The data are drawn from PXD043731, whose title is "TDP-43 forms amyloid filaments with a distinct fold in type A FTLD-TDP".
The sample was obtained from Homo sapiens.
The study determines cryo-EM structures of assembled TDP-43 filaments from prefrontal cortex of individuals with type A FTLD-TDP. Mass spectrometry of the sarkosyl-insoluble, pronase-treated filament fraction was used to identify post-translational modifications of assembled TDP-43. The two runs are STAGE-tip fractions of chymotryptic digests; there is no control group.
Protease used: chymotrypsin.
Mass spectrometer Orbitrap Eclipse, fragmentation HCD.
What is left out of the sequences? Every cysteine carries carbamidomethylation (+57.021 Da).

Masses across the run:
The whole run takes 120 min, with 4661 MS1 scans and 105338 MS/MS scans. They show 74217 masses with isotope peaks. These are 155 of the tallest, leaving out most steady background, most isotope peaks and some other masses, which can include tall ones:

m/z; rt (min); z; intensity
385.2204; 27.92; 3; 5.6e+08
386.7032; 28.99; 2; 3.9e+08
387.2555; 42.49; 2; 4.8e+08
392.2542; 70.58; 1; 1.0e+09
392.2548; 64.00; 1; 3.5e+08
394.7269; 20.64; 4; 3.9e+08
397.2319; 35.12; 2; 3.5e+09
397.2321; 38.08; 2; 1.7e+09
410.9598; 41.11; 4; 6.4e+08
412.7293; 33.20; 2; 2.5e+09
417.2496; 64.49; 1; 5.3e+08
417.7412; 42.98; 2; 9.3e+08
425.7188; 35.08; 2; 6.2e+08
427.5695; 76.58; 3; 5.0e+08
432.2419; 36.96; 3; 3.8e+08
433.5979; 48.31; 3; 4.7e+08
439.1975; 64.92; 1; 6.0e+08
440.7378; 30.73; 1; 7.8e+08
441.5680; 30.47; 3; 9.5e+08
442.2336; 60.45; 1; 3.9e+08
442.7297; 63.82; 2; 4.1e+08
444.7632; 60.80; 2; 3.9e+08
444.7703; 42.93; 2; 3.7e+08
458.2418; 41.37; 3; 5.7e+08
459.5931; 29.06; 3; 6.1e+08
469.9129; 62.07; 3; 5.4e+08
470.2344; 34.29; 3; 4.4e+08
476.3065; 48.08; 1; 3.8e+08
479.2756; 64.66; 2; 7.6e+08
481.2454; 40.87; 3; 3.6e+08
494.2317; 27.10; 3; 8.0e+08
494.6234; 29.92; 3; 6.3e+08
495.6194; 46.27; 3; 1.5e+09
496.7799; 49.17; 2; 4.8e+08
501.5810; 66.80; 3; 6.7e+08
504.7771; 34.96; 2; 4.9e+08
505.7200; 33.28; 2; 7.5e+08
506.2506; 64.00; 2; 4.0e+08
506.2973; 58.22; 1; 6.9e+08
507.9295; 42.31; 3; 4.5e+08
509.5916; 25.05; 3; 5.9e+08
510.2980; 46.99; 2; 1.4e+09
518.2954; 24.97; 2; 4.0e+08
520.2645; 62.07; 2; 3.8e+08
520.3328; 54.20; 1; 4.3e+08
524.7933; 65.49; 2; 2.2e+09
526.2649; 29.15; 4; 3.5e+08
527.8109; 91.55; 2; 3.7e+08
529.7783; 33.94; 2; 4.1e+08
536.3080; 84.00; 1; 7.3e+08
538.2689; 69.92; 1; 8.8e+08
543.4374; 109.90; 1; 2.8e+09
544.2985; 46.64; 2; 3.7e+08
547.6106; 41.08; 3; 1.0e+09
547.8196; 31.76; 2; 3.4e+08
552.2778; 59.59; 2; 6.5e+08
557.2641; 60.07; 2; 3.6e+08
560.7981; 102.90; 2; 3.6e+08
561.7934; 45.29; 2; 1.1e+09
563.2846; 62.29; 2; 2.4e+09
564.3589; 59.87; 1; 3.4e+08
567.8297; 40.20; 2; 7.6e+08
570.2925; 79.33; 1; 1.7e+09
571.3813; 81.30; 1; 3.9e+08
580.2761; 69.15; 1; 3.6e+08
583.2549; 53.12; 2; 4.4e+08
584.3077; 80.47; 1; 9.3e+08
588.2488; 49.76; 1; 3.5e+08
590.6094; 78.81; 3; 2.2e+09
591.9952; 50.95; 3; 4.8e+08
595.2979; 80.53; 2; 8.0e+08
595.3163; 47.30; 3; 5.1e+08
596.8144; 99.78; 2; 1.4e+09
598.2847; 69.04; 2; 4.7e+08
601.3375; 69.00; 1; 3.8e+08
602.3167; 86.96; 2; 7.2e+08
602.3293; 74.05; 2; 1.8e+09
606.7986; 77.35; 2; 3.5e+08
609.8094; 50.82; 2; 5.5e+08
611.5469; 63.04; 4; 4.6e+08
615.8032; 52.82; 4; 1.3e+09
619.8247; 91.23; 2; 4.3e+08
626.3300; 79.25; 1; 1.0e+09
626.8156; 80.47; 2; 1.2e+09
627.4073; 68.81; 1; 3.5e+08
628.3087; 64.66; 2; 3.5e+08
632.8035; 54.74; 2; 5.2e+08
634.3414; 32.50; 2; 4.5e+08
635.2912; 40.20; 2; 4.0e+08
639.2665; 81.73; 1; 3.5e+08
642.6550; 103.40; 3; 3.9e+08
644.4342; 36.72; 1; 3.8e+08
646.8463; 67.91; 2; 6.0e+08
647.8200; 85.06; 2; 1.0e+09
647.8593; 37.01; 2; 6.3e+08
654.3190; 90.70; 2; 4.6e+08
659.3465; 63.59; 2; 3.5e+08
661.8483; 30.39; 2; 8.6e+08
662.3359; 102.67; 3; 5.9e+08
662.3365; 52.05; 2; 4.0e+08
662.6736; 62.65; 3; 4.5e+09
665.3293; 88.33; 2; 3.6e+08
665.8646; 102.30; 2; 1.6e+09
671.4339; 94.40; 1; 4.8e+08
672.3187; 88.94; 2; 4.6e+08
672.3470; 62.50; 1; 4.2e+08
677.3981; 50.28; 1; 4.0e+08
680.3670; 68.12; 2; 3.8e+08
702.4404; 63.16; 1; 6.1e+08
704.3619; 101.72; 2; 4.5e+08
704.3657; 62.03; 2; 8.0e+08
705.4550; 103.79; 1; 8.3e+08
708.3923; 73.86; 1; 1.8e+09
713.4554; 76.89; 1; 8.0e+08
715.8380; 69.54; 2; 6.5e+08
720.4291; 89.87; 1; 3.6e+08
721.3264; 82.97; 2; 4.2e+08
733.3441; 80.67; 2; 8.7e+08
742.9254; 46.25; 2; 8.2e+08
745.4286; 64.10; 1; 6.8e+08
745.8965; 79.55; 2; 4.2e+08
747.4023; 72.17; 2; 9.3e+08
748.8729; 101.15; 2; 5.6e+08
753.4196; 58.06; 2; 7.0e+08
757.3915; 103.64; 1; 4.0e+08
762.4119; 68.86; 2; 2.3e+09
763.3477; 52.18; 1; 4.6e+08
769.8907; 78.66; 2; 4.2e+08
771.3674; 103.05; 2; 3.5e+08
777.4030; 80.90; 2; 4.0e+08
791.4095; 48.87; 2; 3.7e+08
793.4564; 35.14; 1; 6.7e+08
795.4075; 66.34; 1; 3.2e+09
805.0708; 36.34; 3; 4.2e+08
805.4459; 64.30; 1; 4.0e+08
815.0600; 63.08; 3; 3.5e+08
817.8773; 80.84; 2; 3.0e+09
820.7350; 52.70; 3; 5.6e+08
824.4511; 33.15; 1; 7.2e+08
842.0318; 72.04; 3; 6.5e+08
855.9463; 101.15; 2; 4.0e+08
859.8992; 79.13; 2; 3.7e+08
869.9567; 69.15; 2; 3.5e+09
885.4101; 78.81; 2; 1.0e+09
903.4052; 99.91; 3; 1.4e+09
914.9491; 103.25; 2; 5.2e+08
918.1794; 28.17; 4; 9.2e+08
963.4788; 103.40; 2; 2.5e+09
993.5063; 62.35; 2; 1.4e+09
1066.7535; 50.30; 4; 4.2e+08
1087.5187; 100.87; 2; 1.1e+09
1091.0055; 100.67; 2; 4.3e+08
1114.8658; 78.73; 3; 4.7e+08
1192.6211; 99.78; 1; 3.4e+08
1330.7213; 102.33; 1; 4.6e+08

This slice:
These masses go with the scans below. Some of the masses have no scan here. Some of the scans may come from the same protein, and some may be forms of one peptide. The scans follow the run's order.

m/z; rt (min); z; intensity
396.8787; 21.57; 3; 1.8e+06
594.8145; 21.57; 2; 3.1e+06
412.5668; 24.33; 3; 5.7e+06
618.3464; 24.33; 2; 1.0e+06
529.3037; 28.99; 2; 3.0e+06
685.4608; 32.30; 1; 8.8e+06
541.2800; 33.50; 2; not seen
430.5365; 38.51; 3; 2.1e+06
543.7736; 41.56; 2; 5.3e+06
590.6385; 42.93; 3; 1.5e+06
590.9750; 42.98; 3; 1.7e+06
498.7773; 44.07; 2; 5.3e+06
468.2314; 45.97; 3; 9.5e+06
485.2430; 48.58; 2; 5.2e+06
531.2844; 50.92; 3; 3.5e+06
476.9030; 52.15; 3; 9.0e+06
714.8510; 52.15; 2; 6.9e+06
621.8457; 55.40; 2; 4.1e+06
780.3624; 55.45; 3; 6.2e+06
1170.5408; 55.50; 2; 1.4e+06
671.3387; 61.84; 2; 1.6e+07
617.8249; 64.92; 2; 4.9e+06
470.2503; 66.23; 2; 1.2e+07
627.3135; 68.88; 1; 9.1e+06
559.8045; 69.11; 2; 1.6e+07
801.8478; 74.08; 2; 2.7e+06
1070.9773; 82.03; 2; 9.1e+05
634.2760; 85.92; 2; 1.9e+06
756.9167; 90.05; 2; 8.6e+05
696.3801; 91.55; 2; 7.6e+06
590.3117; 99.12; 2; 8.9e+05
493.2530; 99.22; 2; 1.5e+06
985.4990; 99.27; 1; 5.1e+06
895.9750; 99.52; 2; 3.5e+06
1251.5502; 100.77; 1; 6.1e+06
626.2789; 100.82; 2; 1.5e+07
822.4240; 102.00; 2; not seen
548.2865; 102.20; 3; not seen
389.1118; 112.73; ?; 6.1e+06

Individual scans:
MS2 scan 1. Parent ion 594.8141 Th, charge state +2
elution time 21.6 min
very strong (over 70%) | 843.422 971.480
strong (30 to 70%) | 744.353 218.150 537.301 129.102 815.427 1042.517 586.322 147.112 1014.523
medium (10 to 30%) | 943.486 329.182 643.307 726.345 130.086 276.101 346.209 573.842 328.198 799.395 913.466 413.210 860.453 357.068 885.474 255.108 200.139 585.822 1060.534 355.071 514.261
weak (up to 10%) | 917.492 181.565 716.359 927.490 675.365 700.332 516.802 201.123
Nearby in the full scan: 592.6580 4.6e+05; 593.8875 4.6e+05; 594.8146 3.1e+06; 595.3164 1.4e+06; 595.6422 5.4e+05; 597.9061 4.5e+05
Assigned peaks: 129.102 y1-H2O+; 130.086 y1-NH3+; 147.112 y1+; 200.139 y2-H2O+; 201.123 y2-NH3+; 218.150 y2+; 255.108 b2-NH3+; 328.198 y3-H2O+; 329.182 y3-NH3+; 346.209 y3+; 413.210 b7-H2O++; 514.261 b4+; 537.301 y9++; 643.307 b5+; 675.365 y6+; 716.359 a6+; 726.345 b6-H2O+; 744.353 b6+; 815.427 a7+; 843.422 b7+; 917.492 y8+; 943.486 a8+; 971.480 b8+; 1014.523 a9+; 1042.517 b9+
Ranking:
* DRLEETVQAK | confident

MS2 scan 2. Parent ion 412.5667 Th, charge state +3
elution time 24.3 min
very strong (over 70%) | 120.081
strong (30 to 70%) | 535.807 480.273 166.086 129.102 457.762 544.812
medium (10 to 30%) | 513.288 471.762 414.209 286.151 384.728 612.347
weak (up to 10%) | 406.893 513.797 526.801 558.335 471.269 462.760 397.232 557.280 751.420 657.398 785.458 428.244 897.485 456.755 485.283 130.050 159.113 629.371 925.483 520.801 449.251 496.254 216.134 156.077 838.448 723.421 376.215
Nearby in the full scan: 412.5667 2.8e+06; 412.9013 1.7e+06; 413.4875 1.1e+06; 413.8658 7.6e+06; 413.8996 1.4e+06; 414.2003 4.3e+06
Assigned peaks: 120.081 F immonium; 130.050 b1+; 166.086 y1+; 216.134 int(SK); 286.151 b2+; 376.215 b6-NH3++; 384.728 b6++; 406.893 prec-NH3+++; 414.209 b3+; 428.244 b7++; 471.762 b8++; 496.254 b4-NH3+; 526.801 b9-H2O++; 535.807 b9++; 612.347 b5+; 723.421 y6+; 751.420 b6-NH3+; 838.448 b7-NH3+; 925.483 b8-NH3+
Ranking:
* [Acetyl]-SRQVVRSSKF | confident

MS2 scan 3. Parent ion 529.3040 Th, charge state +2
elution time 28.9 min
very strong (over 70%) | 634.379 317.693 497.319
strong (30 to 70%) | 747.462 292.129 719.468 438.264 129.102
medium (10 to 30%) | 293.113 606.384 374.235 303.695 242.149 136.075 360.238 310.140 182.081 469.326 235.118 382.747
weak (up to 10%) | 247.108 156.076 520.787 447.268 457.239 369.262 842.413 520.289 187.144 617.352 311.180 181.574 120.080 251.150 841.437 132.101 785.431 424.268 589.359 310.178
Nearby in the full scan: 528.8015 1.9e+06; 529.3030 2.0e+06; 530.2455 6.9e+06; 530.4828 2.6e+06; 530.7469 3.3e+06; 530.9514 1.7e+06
Assigned peaks: 136.075 Y immonium; 182.081 y1+; 242.149 int(LQ); 251.150 int(HL); 292.129 y2-H2O+; 293.113 y2-NH3+; 310.140 y2+; 317.693 b5++; 369.262 b3+; 374.235 b6++; 438.264 b7++; 469.326 a4+; 497.319 b4+; 520.289 prec-NH3++; 520.787 prec-NH3++ isotope; 606.384 a5+; 617.352 b5-NH3+; 634.379 b5+; 719.468 a6+; 747.462 b6+
Ranking:
* RIVQHLQY selected as M+1 | confident

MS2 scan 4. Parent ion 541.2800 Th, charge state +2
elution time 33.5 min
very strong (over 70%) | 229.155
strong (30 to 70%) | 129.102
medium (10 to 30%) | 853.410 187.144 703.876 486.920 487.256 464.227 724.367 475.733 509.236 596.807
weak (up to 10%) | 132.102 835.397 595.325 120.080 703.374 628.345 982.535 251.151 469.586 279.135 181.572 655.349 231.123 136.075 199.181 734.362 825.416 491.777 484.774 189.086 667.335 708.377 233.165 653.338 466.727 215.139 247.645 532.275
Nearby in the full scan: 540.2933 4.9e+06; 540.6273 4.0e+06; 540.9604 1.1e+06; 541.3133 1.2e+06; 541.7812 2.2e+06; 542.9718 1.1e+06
Assigned peaks: 132.102 y1+; 189.086 a2+; 229.155 y2+; 251.151 int(HL); 464.227 b4-H2O+; 466.727 b8-H2O++; 475.733 b8++; 509.236 int(HLEE); 532.275 prec-H2O++; 595.325 b5+; 724.367 b6+; 825.416 a7+; 835.397 b7-H2O+; 853.410 b7+
Ranking:
* DTKHLEEPL | confident

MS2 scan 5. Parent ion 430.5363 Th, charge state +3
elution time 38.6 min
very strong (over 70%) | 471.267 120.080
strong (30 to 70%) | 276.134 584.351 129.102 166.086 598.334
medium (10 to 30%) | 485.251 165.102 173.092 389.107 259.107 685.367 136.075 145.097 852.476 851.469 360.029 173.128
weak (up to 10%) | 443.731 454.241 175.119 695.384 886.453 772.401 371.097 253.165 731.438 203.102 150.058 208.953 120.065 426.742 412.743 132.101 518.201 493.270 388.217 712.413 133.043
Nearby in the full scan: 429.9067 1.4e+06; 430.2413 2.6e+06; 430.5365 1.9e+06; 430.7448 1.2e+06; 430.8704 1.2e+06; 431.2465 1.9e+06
Assigned peaks: 120.080 F immonium; 133.043 a1+; 136.075 Y immonium; 166.086 y1+; 485.251 y3+; 518.201 b5+; 598.334 y4+; 685.367 y5+; 772.401 y6+
Ranking:
* CGKGDSSIRYF | confident

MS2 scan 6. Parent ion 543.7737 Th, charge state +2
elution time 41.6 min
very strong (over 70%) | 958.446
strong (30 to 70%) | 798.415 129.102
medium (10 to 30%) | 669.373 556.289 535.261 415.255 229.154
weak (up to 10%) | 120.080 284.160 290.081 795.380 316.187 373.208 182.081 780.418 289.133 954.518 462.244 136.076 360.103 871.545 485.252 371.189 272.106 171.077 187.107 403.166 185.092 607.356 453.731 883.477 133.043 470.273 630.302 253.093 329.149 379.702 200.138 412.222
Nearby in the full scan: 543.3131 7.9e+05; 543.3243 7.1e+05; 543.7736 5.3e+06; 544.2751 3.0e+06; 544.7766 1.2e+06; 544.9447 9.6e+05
Assigned peaks: 120.080 F immonium; 133.043 C(cam) immonium; 136.076 Y immonium; 182.081 y1+; 272.106 b2-NH3+; 289.133 b2+; 290.081 int(CE); 329.149 y2+; 371.189 b6-NH3++; 379.702 b6++; 403.166 int(CEI); 470.273 int(EIAR); 485.252 y3+; 535.261 prec-NH3++; 556.289 y4+; 669.373 y5+; 798.415 y6+; 958.446 y7+
Ranking:
* KCEIARFY | confident

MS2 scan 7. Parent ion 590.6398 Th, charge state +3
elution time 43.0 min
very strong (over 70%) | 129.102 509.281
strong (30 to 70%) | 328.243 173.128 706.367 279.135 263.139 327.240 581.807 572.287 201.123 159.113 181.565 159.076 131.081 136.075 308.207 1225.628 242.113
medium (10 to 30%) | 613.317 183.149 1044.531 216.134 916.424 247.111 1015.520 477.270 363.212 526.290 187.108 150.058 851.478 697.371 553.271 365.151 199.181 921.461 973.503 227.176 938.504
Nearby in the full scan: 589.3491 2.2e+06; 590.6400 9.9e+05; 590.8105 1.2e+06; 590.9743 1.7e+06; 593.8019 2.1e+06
Assigned peaks: 131.081 a2+; 136.075 Y immonium; 159.076 b2+; 242.113 b3-H2O+; 613.317 y11++; 706.367 y13++; 938.504 y8+; 1225.628 y11+
Ranking:
* SATVSVADTAQRSVSKY | probable

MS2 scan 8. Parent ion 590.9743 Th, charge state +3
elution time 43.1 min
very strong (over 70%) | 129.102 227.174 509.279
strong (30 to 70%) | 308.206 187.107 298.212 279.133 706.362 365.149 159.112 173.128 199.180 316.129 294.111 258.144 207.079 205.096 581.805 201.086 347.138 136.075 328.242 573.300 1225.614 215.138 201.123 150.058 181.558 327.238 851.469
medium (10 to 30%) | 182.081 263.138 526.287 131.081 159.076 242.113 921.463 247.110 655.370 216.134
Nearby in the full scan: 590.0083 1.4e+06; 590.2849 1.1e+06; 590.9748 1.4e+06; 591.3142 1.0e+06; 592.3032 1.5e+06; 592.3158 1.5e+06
Assigned peaks: 131.081 a2+; 136.075 Y immonium; 159.076 b2+; 182.081 y1+; 242.113 b3-H2O+; 706.362 y13++; 921.463 y8-NH3+; 1225.614 y11+
Ranking:
* SATVSVADTAQRSVSKY selected as M+1 | probable

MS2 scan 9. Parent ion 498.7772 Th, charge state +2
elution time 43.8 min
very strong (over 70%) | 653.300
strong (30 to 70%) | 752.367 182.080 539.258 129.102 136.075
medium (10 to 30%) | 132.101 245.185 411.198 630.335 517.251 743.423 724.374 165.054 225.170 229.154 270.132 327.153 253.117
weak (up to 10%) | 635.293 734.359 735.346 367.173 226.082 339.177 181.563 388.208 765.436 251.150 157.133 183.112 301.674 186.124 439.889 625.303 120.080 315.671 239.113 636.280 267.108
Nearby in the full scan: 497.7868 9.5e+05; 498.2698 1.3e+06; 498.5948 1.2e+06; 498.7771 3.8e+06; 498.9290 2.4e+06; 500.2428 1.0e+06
Assigned peaks: 132.101 y1+; 239.113 b2+; 245.185 y2+; 270.132 b5++; 327.153 b6++; 411.198 b4+; 539.258 b5+; 625.303 a6+; 635.293 b6-H2O+; 653.300 b6+; 724.374 a7+; 734.359 b7-H2O+; 735.346 b7-NH3+; 752.367 b7+
Ranking:
* HTTAQNVLL | confident

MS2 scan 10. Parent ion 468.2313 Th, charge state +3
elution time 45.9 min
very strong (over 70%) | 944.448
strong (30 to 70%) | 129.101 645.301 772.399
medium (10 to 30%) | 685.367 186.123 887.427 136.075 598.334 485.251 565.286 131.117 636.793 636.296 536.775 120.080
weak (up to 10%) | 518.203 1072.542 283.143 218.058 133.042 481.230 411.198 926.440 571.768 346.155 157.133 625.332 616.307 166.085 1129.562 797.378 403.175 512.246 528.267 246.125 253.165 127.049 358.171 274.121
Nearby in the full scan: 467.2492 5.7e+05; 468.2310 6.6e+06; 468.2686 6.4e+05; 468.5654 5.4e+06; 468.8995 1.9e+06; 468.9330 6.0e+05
Relative to scan 5, the neutral mass is about 113.08 Da heavier. Shared peaks include scan 5's y1+, y3+, y4+, y5+ and y6+.
Assigned peaks: 120.080 F immonium; 133.042 C(cam) immonium; 136.075 Y immonium; 166.085 y1+; 186.123 int(GK); 218.058 int(CG); 246.125 a2+; 274.121 b2+; 346.155 int(CGK); 358.171 int(GKGD); 403.175 b8++; 485.251 y3+; 528.267 y9-NH3++; 536.775 y9++; 565.286 y10++; 598.334 y4+; 636.296 y11-H2O++; 636.793 y11-NH3++; 645.301 y11++; 685.367 y5+; 772.399 y6+; 887.427 y7+; 926.440 y8-H2O+; 944.448 y8+; 1072.542 y9+; 1129.562 y10+
Ranking:
* LCGKGDSSIRYF | confident

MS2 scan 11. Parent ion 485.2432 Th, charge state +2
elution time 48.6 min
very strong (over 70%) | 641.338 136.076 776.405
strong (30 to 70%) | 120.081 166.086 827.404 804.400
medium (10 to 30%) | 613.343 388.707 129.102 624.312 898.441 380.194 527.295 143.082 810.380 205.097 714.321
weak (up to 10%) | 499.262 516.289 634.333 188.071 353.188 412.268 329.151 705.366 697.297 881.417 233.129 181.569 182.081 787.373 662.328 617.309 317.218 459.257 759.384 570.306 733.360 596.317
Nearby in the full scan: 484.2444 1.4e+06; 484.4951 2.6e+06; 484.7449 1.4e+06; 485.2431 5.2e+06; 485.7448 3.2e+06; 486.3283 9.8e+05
Assigned peaks: 120.081 F immonium; 136.076 Y immonium; 143.082 b2+; 166.086 y1+; 329.151 y2+; 412.268 b4+; 499.262 int(IRDN); 527.295 b5+; 613.343 a6+; 624.312 b6-NH3+; 641.338 b6+; 697.297 y5-NH3+; 714.321 y5+; 776.405 a7+; 787.373 b7-NH3+; 804.400 b7+; 810.380 y6-NH3+; 827.404 y6+; 881.417 y7-NH3+; 898.441 y7+
Ranking:
* AAIRDNYF | confident

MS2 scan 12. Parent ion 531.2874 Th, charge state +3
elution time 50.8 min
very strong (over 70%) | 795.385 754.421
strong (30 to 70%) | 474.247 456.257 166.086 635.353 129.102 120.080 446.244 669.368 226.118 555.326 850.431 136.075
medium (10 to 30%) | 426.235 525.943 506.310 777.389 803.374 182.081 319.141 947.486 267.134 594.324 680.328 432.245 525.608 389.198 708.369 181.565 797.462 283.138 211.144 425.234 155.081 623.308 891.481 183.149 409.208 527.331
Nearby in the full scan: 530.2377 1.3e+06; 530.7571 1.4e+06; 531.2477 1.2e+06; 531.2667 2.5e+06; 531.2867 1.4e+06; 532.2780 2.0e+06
Assigned peaks: 120.080 F immonium; 166.086 y1+; 456.257 b4+; 506.310 y4+; 525.608 prec-NH3+++; 525.943 prec-NH3+++ isotope; 527.331 a5+; 555.326 b5+; 635.353 y5+; 669.368 b6+; 795.385 y6+; 797.462 b7+
Ranking:
* RGLEVNKCEIARF | probable

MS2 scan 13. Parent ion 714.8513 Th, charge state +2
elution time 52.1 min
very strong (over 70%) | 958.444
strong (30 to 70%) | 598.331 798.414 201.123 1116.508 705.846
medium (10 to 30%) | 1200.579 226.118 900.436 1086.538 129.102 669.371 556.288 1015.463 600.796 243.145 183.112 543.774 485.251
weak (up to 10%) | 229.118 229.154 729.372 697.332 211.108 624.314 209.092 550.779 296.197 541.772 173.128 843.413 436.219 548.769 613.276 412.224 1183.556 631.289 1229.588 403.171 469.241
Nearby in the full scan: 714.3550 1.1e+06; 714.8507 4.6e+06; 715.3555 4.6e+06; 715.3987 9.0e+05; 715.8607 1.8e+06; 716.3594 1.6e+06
Compared with scan 6, the neutral mass is about 342.16 Da heavier. The peaks in common include that scan's y3+, y4+, y5+, y6+ and y7+. Moved by the same mass, divided by the ion's charge: that scan's b2+ to 631.289 (b5+ here), b6++ to 550.779 (b9++ here).
Assigned peaks: 201.123 a2+; 211.108 b2-H2O+; 229.118 b2+; 243.145 int(NK); 485.251 y3+; 541.772 b9-H2O++; 543.774 y8++; 550.779 b9++; 556.288 y4+; 600.796 y9++; 613.276 b5-H2O+; 624.314 b10++; 631.289 b5+; 669.371 y5+; 705.846 prec-H2O++; 798.414 y6+; 958.444 y7+; 1086.538 y8+; 1183.556 y9-NH3+; 1200.579 y9+
Ranking:
* EVNKCEIARFY | confident

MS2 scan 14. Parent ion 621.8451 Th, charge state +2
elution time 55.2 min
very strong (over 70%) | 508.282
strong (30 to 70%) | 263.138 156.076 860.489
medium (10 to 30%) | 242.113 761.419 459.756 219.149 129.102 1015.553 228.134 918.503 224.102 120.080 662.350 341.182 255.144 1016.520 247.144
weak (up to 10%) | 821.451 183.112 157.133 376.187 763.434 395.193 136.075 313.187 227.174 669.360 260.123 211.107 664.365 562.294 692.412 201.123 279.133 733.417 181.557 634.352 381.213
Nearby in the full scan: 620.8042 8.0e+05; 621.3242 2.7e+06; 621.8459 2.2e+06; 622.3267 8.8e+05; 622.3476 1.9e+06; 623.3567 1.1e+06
Assigned peaks: 156.076 y1+; 211.107 b2-NH3+; 228.134 b2+; 255.144 y2+; 395.193 int(PPEA); 459.756 y9++; 508.282 y10++; 692.412 y7+; 821.451 y8+; 918.503 y9+; 1015.553 y10+
Ranking:
* LNPPEAGPIVVH | confident

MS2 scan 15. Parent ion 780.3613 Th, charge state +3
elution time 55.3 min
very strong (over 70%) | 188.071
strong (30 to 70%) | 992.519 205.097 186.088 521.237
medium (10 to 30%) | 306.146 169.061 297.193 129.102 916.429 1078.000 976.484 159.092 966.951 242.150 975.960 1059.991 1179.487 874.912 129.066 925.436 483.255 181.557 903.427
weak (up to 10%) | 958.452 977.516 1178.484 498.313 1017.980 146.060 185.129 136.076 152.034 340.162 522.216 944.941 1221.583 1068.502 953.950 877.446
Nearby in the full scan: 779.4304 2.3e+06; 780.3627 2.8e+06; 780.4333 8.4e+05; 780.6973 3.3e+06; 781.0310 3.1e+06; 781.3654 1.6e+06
Assigned peaks: 136.076 Y immonium; 159.092 W immonium; 169.061 b2-NH3+; 186.088 b2+; 205.097 y1+; 297.193 int(PAK); 306.146 y2+; 483.255 int(PAKAD); 877.446 y7+; 966.951 b17++; 1068.502 y18-H2O++
Ranking:
* GQPAKADQCYEDVRVSQTTW | probable

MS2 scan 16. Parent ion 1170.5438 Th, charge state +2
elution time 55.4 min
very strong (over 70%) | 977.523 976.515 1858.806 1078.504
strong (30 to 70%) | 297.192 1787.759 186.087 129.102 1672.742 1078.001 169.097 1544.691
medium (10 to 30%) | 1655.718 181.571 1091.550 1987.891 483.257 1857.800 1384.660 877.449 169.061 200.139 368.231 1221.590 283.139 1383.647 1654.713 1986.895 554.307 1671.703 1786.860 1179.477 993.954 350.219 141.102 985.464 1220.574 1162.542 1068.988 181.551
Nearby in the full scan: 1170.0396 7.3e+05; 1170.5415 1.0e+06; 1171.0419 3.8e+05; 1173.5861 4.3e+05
Assigned peaks: 169.061 b2-NH3+; 186.087 b2+; 283.139 b3+; 297.192 int(PAK); 483.257 int(PAKAD); 877.449 y7+; 976.515 y8+; 977.523 y8+ isotope; 1068.988 y18-NH3++; 1091.550 y9+; 1220.574 y10+; 1383.647 y11+; 1384.660 y11+ isotope; 1654.713 y13-NH3+; 1655.718 y13-NH3+ isotope; 1857.800 y15+; 1858.806 y15+ isotope
Ranking:
* GQPAKADQCYEDVRVSQTTW selected as M+1 | possible
* GQPAKADQ[Deamidated]CYEDVRVSQTTW | unlikely

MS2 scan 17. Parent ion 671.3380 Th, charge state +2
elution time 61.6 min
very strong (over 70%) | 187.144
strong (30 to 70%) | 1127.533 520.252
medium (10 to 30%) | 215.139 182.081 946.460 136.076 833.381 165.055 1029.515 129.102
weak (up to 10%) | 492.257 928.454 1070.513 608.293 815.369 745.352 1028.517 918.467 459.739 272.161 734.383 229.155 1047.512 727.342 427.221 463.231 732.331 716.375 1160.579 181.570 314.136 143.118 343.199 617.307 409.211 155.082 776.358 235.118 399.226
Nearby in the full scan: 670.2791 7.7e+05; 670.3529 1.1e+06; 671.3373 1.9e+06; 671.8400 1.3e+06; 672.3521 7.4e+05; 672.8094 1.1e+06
Assigned peaks: 136.076 Y immonium; 155.082 int(GP); 182.081 y1+; 187.144 a2+; 215.139 b2+; 235.118 int(HP); 272.161 b3+; 314.136 int(PDT); 427.221 int(PDTI); 463.231 int(PEVH); 608.293 y5+; 716.375 b7-H2O+; 727.342 y6-H2O+; 734.383 b7+; 745.352 y6+; 918.467 a9+; 928.454 b9-H2O+; 946.460 b9+; 1047.512 b10+; 1070.513 y9+; 1127.533 y10+
Ranking:
* TLGPEVHPDTIY | confident

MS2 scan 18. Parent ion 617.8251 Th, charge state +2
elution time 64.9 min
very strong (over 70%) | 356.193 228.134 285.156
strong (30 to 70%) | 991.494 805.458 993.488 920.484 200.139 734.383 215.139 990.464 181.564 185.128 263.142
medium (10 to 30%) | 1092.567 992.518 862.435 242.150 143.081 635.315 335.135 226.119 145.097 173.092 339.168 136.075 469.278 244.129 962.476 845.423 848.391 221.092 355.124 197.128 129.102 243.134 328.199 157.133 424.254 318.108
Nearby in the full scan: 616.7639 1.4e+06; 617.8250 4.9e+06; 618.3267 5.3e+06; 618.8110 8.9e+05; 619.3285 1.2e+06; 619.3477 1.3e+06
Assigned peaks: 143.081 b2+; 226.119 b3-H2O+; 244.129 b3+; 805.458 y6+; 920.484 y7+; 990.464 b9+; 1092.567 y9+
Ranking:
* AATADFREQIL | confident

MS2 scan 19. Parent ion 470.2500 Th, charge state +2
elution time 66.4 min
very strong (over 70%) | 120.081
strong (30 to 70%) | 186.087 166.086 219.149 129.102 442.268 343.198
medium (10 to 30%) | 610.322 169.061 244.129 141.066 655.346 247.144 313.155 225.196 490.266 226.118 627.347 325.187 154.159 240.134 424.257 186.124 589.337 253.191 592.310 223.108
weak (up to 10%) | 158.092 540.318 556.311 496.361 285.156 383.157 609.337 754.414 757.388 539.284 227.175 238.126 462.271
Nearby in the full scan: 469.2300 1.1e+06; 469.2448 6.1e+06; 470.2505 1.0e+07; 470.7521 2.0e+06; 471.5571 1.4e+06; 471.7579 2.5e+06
Assigned peaks: 120.081 F immonium; 158.092 a2+; 166.086 y1+; 169.061 b2-NH3+; 186.087 b2+; 219.149 int(VF-CO); 244.129 int(DK); 247.144 int(VF); 285.156 b3+; 313.155 y2+; 343.198 int(VDK); 383.157 b4-NH3+; 442.268 int(VDKV); 490.266 int(DKVF); 540.318 y4+; 609.337 b6-H2O+; 610.322 b6-NH3+; 627.347 b6+; 655.346 y5+; 754.414 y6+; 757.388 b7-NH3+
Ranking:
* ANVDKVFF | confident

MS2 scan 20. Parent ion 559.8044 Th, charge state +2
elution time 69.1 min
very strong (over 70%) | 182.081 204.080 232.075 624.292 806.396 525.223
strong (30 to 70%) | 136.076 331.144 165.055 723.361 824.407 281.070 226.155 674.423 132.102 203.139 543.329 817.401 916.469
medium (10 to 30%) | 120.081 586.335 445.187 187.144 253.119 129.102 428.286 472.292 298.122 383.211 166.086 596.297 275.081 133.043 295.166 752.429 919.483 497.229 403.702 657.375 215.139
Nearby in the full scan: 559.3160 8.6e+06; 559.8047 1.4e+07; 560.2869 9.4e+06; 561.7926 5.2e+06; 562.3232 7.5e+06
Assigned peaks: 120.081 F immonium; 132.102 y1+; 133.043 a1+; 203.139 y2+; 204.080 a2+; 232.075 b2+; 331.144 b3+; 445.187 b4+; 472.292 int(PKFV); 543.329 int(PKFVA); 674.423 y6+; 817.401 b7+; 916.469 b8+
Ranking:
* CAVNPKFVAL | confident

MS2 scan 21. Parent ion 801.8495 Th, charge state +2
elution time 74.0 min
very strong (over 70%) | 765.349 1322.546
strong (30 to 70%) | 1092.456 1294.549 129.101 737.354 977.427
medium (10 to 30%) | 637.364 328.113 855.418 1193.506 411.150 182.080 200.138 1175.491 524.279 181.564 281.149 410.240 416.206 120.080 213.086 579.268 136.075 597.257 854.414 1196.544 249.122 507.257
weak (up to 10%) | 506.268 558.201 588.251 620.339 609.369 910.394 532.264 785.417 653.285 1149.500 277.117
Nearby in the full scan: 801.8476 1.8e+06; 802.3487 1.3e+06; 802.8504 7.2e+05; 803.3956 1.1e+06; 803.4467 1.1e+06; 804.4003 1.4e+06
Assigned peaks: 136.075 Y immonium; 182.080 y1+; 213.086 int(PD); 281.149 y2+; 328.113 int(PDD); 416.206 b3+; 558.201 int(PDDTE); 579.268 b4+; 588.251 b9-H2O++; 597.257 b9++; 737.354 a5+; 765.349 b5+; 977.427 b7+; 1092.456 b8+; 1175.491 b9-H2O+; 1193.506 b9+; 1294.549 a10+; 1322.546 b10+
Ranking:
* CVRYWPDDTEVY | confident

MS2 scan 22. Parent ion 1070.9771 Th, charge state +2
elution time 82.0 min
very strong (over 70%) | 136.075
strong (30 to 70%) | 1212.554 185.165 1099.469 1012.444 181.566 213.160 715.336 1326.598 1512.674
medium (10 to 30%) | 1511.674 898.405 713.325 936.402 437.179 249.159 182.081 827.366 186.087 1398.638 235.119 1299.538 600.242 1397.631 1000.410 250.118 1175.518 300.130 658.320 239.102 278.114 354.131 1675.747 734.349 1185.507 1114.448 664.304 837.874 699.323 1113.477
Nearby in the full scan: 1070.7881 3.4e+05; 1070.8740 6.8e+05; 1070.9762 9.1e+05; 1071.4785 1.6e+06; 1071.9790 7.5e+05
Assigned peaks: 136.075 Y immonium; 182.081 y1+; 185.165 a2+; 186.087 int(NA); 213.160 b2+; 235.119 int(PH); 239.102 y2+; 250.118 int(NY-CO); 278.114 int(NY); 300.130 int(NAN); 354.131 y3+; 437.179 int(DPHS); 600.242 int(PHSDY); 699.323 b13++; 713.325 int(PHSDYI); 734.349 b7+; 837.874 b15++; 936.402 b9+; 1012.444 y18-H2O++; 1099.469 b10+; 1212.554 b11+; 1326.598 b12+; 1397.631 b13+; 1398.638 b13+ isotope; 1511.674 b14+; 1512.674 b14+ isotope
Ranking:
* VLDGDPHSDYINANYIDGY | confident

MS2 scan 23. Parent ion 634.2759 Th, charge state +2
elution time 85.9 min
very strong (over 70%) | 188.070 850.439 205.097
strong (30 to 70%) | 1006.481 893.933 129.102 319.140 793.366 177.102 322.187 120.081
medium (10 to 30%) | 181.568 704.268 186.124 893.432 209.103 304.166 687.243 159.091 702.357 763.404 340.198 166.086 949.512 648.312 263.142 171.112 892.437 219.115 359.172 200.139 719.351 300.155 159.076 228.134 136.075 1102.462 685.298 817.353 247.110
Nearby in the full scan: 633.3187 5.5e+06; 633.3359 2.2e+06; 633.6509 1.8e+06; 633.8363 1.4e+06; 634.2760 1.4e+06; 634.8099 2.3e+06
Assigned peaks: 159.076 b2+; 159.091 W immonium; 205.097 y1+; 304.166 y2+; 687.243 b7-NH3+; 704.268 b7+; 817.353 b8+
Ranking:
* SAGCDNVIM[Oxidation]VW | confident

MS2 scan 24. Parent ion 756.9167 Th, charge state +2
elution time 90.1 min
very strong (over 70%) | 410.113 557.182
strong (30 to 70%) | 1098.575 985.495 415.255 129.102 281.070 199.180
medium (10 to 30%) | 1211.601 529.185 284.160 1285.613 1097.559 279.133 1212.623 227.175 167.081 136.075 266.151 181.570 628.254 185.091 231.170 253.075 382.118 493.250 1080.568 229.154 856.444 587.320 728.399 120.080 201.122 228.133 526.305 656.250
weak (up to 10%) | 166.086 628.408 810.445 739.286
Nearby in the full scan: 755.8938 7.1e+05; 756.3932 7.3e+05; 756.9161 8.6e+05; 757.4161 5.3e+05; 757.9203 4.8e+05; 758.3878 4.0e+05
Assigned peaks: 231.170 y2+; 266.151 int(PSV-H2O); 284.160 int(PSV); 415.255 y4+; 493.250 b9++; 728.399 b7+; 856.444 b8+; 985.495 b9+; 1080.568 b10-H2O+; 1097.559 y10-NH3+; 1098.575 b10+
Ranking:
* KQAADLTQELPSVL | probable

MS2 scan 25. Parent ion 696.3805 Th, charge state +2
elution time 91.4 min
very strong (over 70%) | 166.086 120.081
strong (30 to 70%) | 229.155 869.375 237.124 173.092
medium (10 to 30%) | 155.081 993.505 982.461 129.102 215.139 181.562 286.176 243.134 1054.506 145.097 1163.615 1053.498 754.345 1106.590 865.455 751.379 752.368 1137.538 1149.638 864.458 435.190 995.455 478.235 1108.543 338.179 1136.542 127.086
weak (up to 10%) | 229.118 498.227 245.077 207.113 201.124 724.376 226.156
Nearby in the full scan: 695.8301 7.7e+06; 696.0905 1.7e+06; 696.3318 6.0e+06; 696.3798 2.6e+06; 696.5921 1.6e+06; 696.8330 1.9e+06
Assigned peaks: 215.139 a2+; 229.155 y2+; 243.134 b2+; 286.176 y3+; 752.368 b7+; 865.455 b8+; 993.505 b9+; 1106.590 b10+; 1149.638 y11+; 1163.615 b11+
Ranking:
* LESVDAHLQIGPL | probable
* EIHKEDLQLGIP | unlikely
Probable second peptide in the scan: FSKFDEDLATAF (2+), giving 166.086 y1+; 237.124 y2+; 754.345 b6+; 869.375 b7+; 982.461 b8+; 1053.498 b9+

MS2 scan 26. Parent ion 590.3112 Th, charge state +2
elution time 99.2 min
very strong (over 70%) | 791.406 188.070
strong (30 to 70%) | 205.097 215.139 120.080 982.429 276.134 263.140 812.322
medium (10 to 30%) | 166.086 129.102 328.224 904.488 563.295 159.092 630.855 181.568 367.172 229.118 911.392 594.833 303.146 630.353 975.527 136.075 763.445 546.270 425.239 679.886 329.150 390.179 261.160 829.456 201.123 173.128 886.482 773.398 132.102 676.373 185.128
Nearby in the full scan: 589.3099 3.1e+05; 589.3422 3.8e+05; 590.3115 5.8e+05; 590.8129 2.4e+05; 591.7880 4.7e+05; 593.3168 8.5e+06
Assigned peaks: 159.092 W immonium; 205.097 y1+; 276.134 y2+; 367.172 b4+; 425.239 int(PVLD); 563.295 b6+; 676.373 b7+; 773.398 b8-H2O+; 791.406 b8+; 886.482 b9-H2O+; 904.488 b9+; 975.527 b10+
Ranking:
* GHTAPVLDIAW | confident

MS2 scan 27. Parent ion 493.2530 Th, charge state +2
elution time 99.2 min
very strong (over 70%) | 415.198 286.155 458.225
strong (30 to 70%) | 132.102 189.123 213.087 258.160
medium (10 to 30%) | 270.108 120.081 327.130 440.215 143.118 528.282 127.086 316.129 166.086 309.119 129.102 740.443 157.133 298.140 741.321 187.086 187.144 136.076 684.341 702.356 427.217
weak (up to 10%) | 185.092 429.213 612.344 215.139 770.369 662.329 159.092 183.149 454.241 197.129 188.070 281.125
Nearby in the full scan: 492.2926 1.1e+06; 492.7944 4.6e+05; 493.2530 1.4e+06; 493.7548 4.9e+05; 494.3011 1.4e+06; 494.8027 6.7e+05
Assigned peaks: 132.102 y1+; 159.092 W immonium; 185.092 int(PD-CO); 189.123 y2+; 213.087 int(PD); 258.160 a2+; 270.108 int(PDG); 286.155 b2+; 316.129 int(WE); 327.130 int(PDGG); 415.198 b3+; 429.213 int(WEI); 440.215 y5-H2O+; 458.225 y5+; 528.282 b4+
Ranking:
* VWEIPDGGL | confident

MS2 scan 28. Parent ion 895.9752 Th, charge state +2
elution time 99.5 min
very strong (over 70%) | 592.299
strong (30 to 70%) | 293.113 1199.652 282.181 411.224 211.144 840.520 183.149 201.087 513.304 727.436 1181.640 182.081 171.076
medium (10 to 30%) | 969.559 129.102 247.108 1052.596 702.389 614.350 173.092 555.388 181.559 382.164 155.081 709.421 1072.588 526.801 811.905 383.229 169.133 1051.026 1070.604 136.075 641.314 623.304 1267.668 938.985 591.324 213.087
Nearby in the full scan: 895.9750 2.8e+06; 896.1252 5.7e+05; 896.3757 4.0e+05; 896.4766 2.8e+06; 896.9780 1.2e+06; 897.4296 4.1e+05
Assigned peaks: 136.075 Y immonium; 173.092 int(AE-CO); 182.081 y1+; 183.149 int(PL-CO); 201.087 int(AE); 211.144 int(PL); 282.181 int(PLA); 293.113 y2-H2O+; 382.164 y3+; 411.224 int(EPLA); 513.304 b5+; 526.801 b10-H2O++; 591.324 b11-H2O++; 592.299 y5+; 614.350 b6+; 709.421 b7-H2O+; 727.436 b7+; 840.520 b8+; 969.559 b9+; 1052.596 b10-H2O+; 1070.604 b10+; 1181.640 b11-H2O+; 1199.652 b11+
Ranking:
* GDIKVTLIETEPLAEY | confident

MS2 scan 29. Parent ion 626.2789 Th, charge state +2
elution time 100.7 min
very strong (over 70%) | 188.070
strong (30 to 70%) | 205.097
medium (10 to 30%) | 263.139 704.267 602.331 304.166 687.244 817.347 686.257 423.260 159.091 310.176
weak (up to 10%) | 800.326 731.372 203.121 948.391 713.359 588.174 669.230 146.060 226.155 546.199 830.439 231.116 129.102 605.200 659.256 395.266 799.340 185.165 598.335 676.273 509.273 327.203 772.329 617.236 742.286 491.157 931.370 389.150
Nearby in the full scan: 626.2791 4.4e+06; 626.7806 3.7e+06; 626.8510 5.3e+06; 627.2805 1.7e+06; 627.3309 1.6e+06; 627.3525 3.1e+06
Against scan 23, this peptide measures about 15.99 Da lighter. Recurring here: that scan's b7+, b8+, y1+ and y2+.
Assigned peaks: 159.091 W immonium; 203.121 int(MV-CO); 205.097 y1+; 231.116 int(MV); 304.166 y2+; 327.203 int(NVI); 491.157 b5+; 588.174 b6-NH3+; 605.200 b6+; 676.273 a7+; 686.257 b7-H2O+; 687.244 b7-NH3+; 704.267 b7+; 799.340 b8-H2O+; 800.326 b8-NH3+; 817.347 b8+; 931.370 b9-NH3+; 948.391 b9+
Ranking:
* SAGCDNVIMVW | confident

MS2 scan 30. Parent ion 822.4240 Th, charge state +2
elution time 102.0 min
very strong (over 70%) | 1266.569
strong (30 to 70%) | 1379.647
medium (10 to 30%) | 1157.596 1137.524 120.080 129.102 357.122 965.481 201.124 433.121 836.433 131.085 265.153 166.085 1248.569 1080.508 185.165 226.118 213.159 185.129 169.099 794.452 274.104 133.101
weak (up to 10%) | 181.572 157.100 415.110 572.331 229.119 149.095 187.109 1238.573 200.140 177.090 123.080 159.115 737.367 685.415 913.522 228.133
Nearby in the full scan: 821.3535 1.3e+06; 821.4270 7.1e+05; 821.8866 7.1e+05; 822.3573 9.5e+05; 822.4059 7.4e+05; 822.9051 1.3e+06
Assigned peaks: 120.080 F immonium; 159.115 a2+; 166.085 y1+; 169.099 b2-H2O+; 187.109 b2+; 572.331 y4+; 685.415 y5+; 913.522 y7+; 1157.596 y9+
Ranking:
* VSADIDEDIIHRIF selected as M+1 | probable

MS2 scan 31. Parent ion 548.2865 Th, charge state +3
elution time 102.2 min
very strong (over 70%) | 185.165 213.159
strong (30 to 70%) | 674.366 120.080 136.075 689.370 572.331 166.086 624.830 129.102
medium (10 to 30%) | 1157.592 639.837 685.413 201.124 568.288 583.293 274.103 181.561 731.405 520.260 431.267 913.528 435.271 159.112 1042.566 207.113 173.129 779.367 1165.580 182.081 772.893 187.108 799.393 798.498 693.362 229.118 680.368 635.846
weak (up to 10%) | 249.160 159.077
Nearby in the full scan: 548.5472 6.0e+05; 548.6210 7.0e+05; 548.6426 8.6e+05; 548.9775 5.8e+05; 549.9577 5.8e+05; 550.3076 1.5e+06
Assigned peaks: 120.080 F immonium; 159.112 a2+; 166.086 y1+; 187.108 b2+; 274.103 int(SAD); 435.271 y3+; 572.331 y4+; 635.846 y10++; 685.413 y5+; 693.362 y11++; 798.498 y6+; 913.528 y7+; 1042.566 y8+; 1157.592 y9+
Ranking:
* VSADIDEDIIHRIF | confident

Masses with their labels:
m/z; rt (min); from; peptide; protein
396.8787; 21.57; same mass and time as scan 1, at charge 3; DRLEETVQAK; CORO1A
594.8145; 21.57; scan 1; DRLEETVQAK; CORO1A
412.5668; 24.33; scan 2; [Acetyl]-SRQVVRSSKF; CORO1A
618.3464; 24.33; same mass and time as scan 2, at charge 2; [Acetyl]-SRQVVRSSKF; CORO1A
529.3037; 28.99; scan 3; RIVQHLQY selected as M+1; PTPRT
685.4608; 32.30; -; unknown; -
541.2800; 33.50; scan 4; DTKHLEEPL; CORO1A
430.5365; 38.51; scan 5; CGKGDSSIRYF; CORO1A (or a close relative)
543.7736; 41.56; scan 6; KCEIARFY; CORO1A (or a close relative)
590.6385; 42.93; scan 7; SATVSVADTAQRSVSKY; PTPRT
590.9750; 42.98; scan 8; SATVSVADTAQRSVSKY selected as M+1; PTPRT
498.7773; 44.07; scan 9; HTTAQNVLL; CORO1A
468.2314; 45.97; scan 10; LCGKGDSSIRYF; CORO1A (or a close relative)
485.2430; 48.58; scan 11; AAIRDNYF; RALA (or a close relative)
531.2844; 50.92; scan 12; RGLEVNKCEIARF; CORO1A
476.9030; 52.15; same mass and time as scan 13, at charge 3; EVNKCEIARFY; CORO1A
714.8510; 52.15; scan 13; EVNKCEIARFY; CORO1A
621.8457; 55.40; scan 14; LNPPEAGPIVVH; PTPRT
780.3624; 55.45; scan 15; GQPAKADQCYEDVRVSQTTW; CORO1A
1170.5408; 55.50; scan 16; GQPAKADQCYEDVRVSQTTW selected as M+1 (uncertain); CORO1A
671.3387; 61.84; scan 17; TLGPEVHPDTIY; CORO1A
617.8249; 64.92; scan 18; AATADFREQIL; RALA
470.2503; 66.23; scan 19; ANVDKVFF; RALA (or a close relative)
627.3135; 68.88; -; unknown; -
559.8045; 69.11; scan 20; CAVNPKFVAL; CORO1A
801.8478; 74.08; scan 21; CVRYWPDDTEVY; PTPRT
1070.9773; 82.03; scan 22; VLDGDPHSDYINANYIDGY; PTPRT
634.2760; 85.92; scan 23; SAGCDNVIM[Oxidation]VW; CORO1A
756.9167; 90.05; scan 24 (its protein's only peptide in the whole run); KQAADLTQELPSVL; B3GLCT (rests on one peptide)
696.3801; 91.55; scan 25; LESVDAHLQIGPL; TRIM47
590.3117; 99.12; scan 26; GHTAPVLDIAW; CORO1A
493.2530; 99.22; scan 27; VWEIPDGGL; CORO1A
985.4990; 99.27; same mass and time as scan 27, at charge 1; VWEIPDGGL; CORO1A
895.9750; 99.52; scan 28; GDIKVTLIETEPLAEY; PTPRT
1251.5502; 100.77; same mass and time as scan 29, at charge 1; SAGCDNVIMVW; CORO1A
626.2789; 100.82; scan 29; SAGCDNVIMVW; CORO1A
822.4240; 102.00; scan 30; VSADIDEDIIHRIF selected as M+1; PTPRT
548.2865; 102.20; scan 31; VSADIDEDIIHRIF; PTPRT
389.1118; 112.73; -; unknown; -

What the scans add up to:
- Scans 1, 2, 4, 5, 6, 9, 10, 12, 13, 15, 16, 17, 20, 23, 26, 27 and 29: 15 peptides of Coronin-1A (CORO1A, P31146). These scans cover residues 2-11, 16-35, 40-49, 79-89, 108-116, 140-159, 169-180, 251-259, 284-295, 325-338 and 452-461 of its 461 residues. 3 of the peptides could also come from a close relative.
- Scans 3, 7, 8, 14, 21, 22, 28, 30 and 31: 7 peptides of Receptor-type tyrosine-protein phosphatase T (PTPRT, O14522). These scans cover residues 249-265, 933-951, 997-1024, 1072-1083, 1304-1317 and 1330-1337 of its 1441 residues.
- Scans 11, 18 and 19: 3 peptides of Ras-related protein Ral-A (RALA, P11233). These scans cover residues 76-83, 102-112 and 162-169 of its 206 residues. 2 of the peptides could also come from a close relative.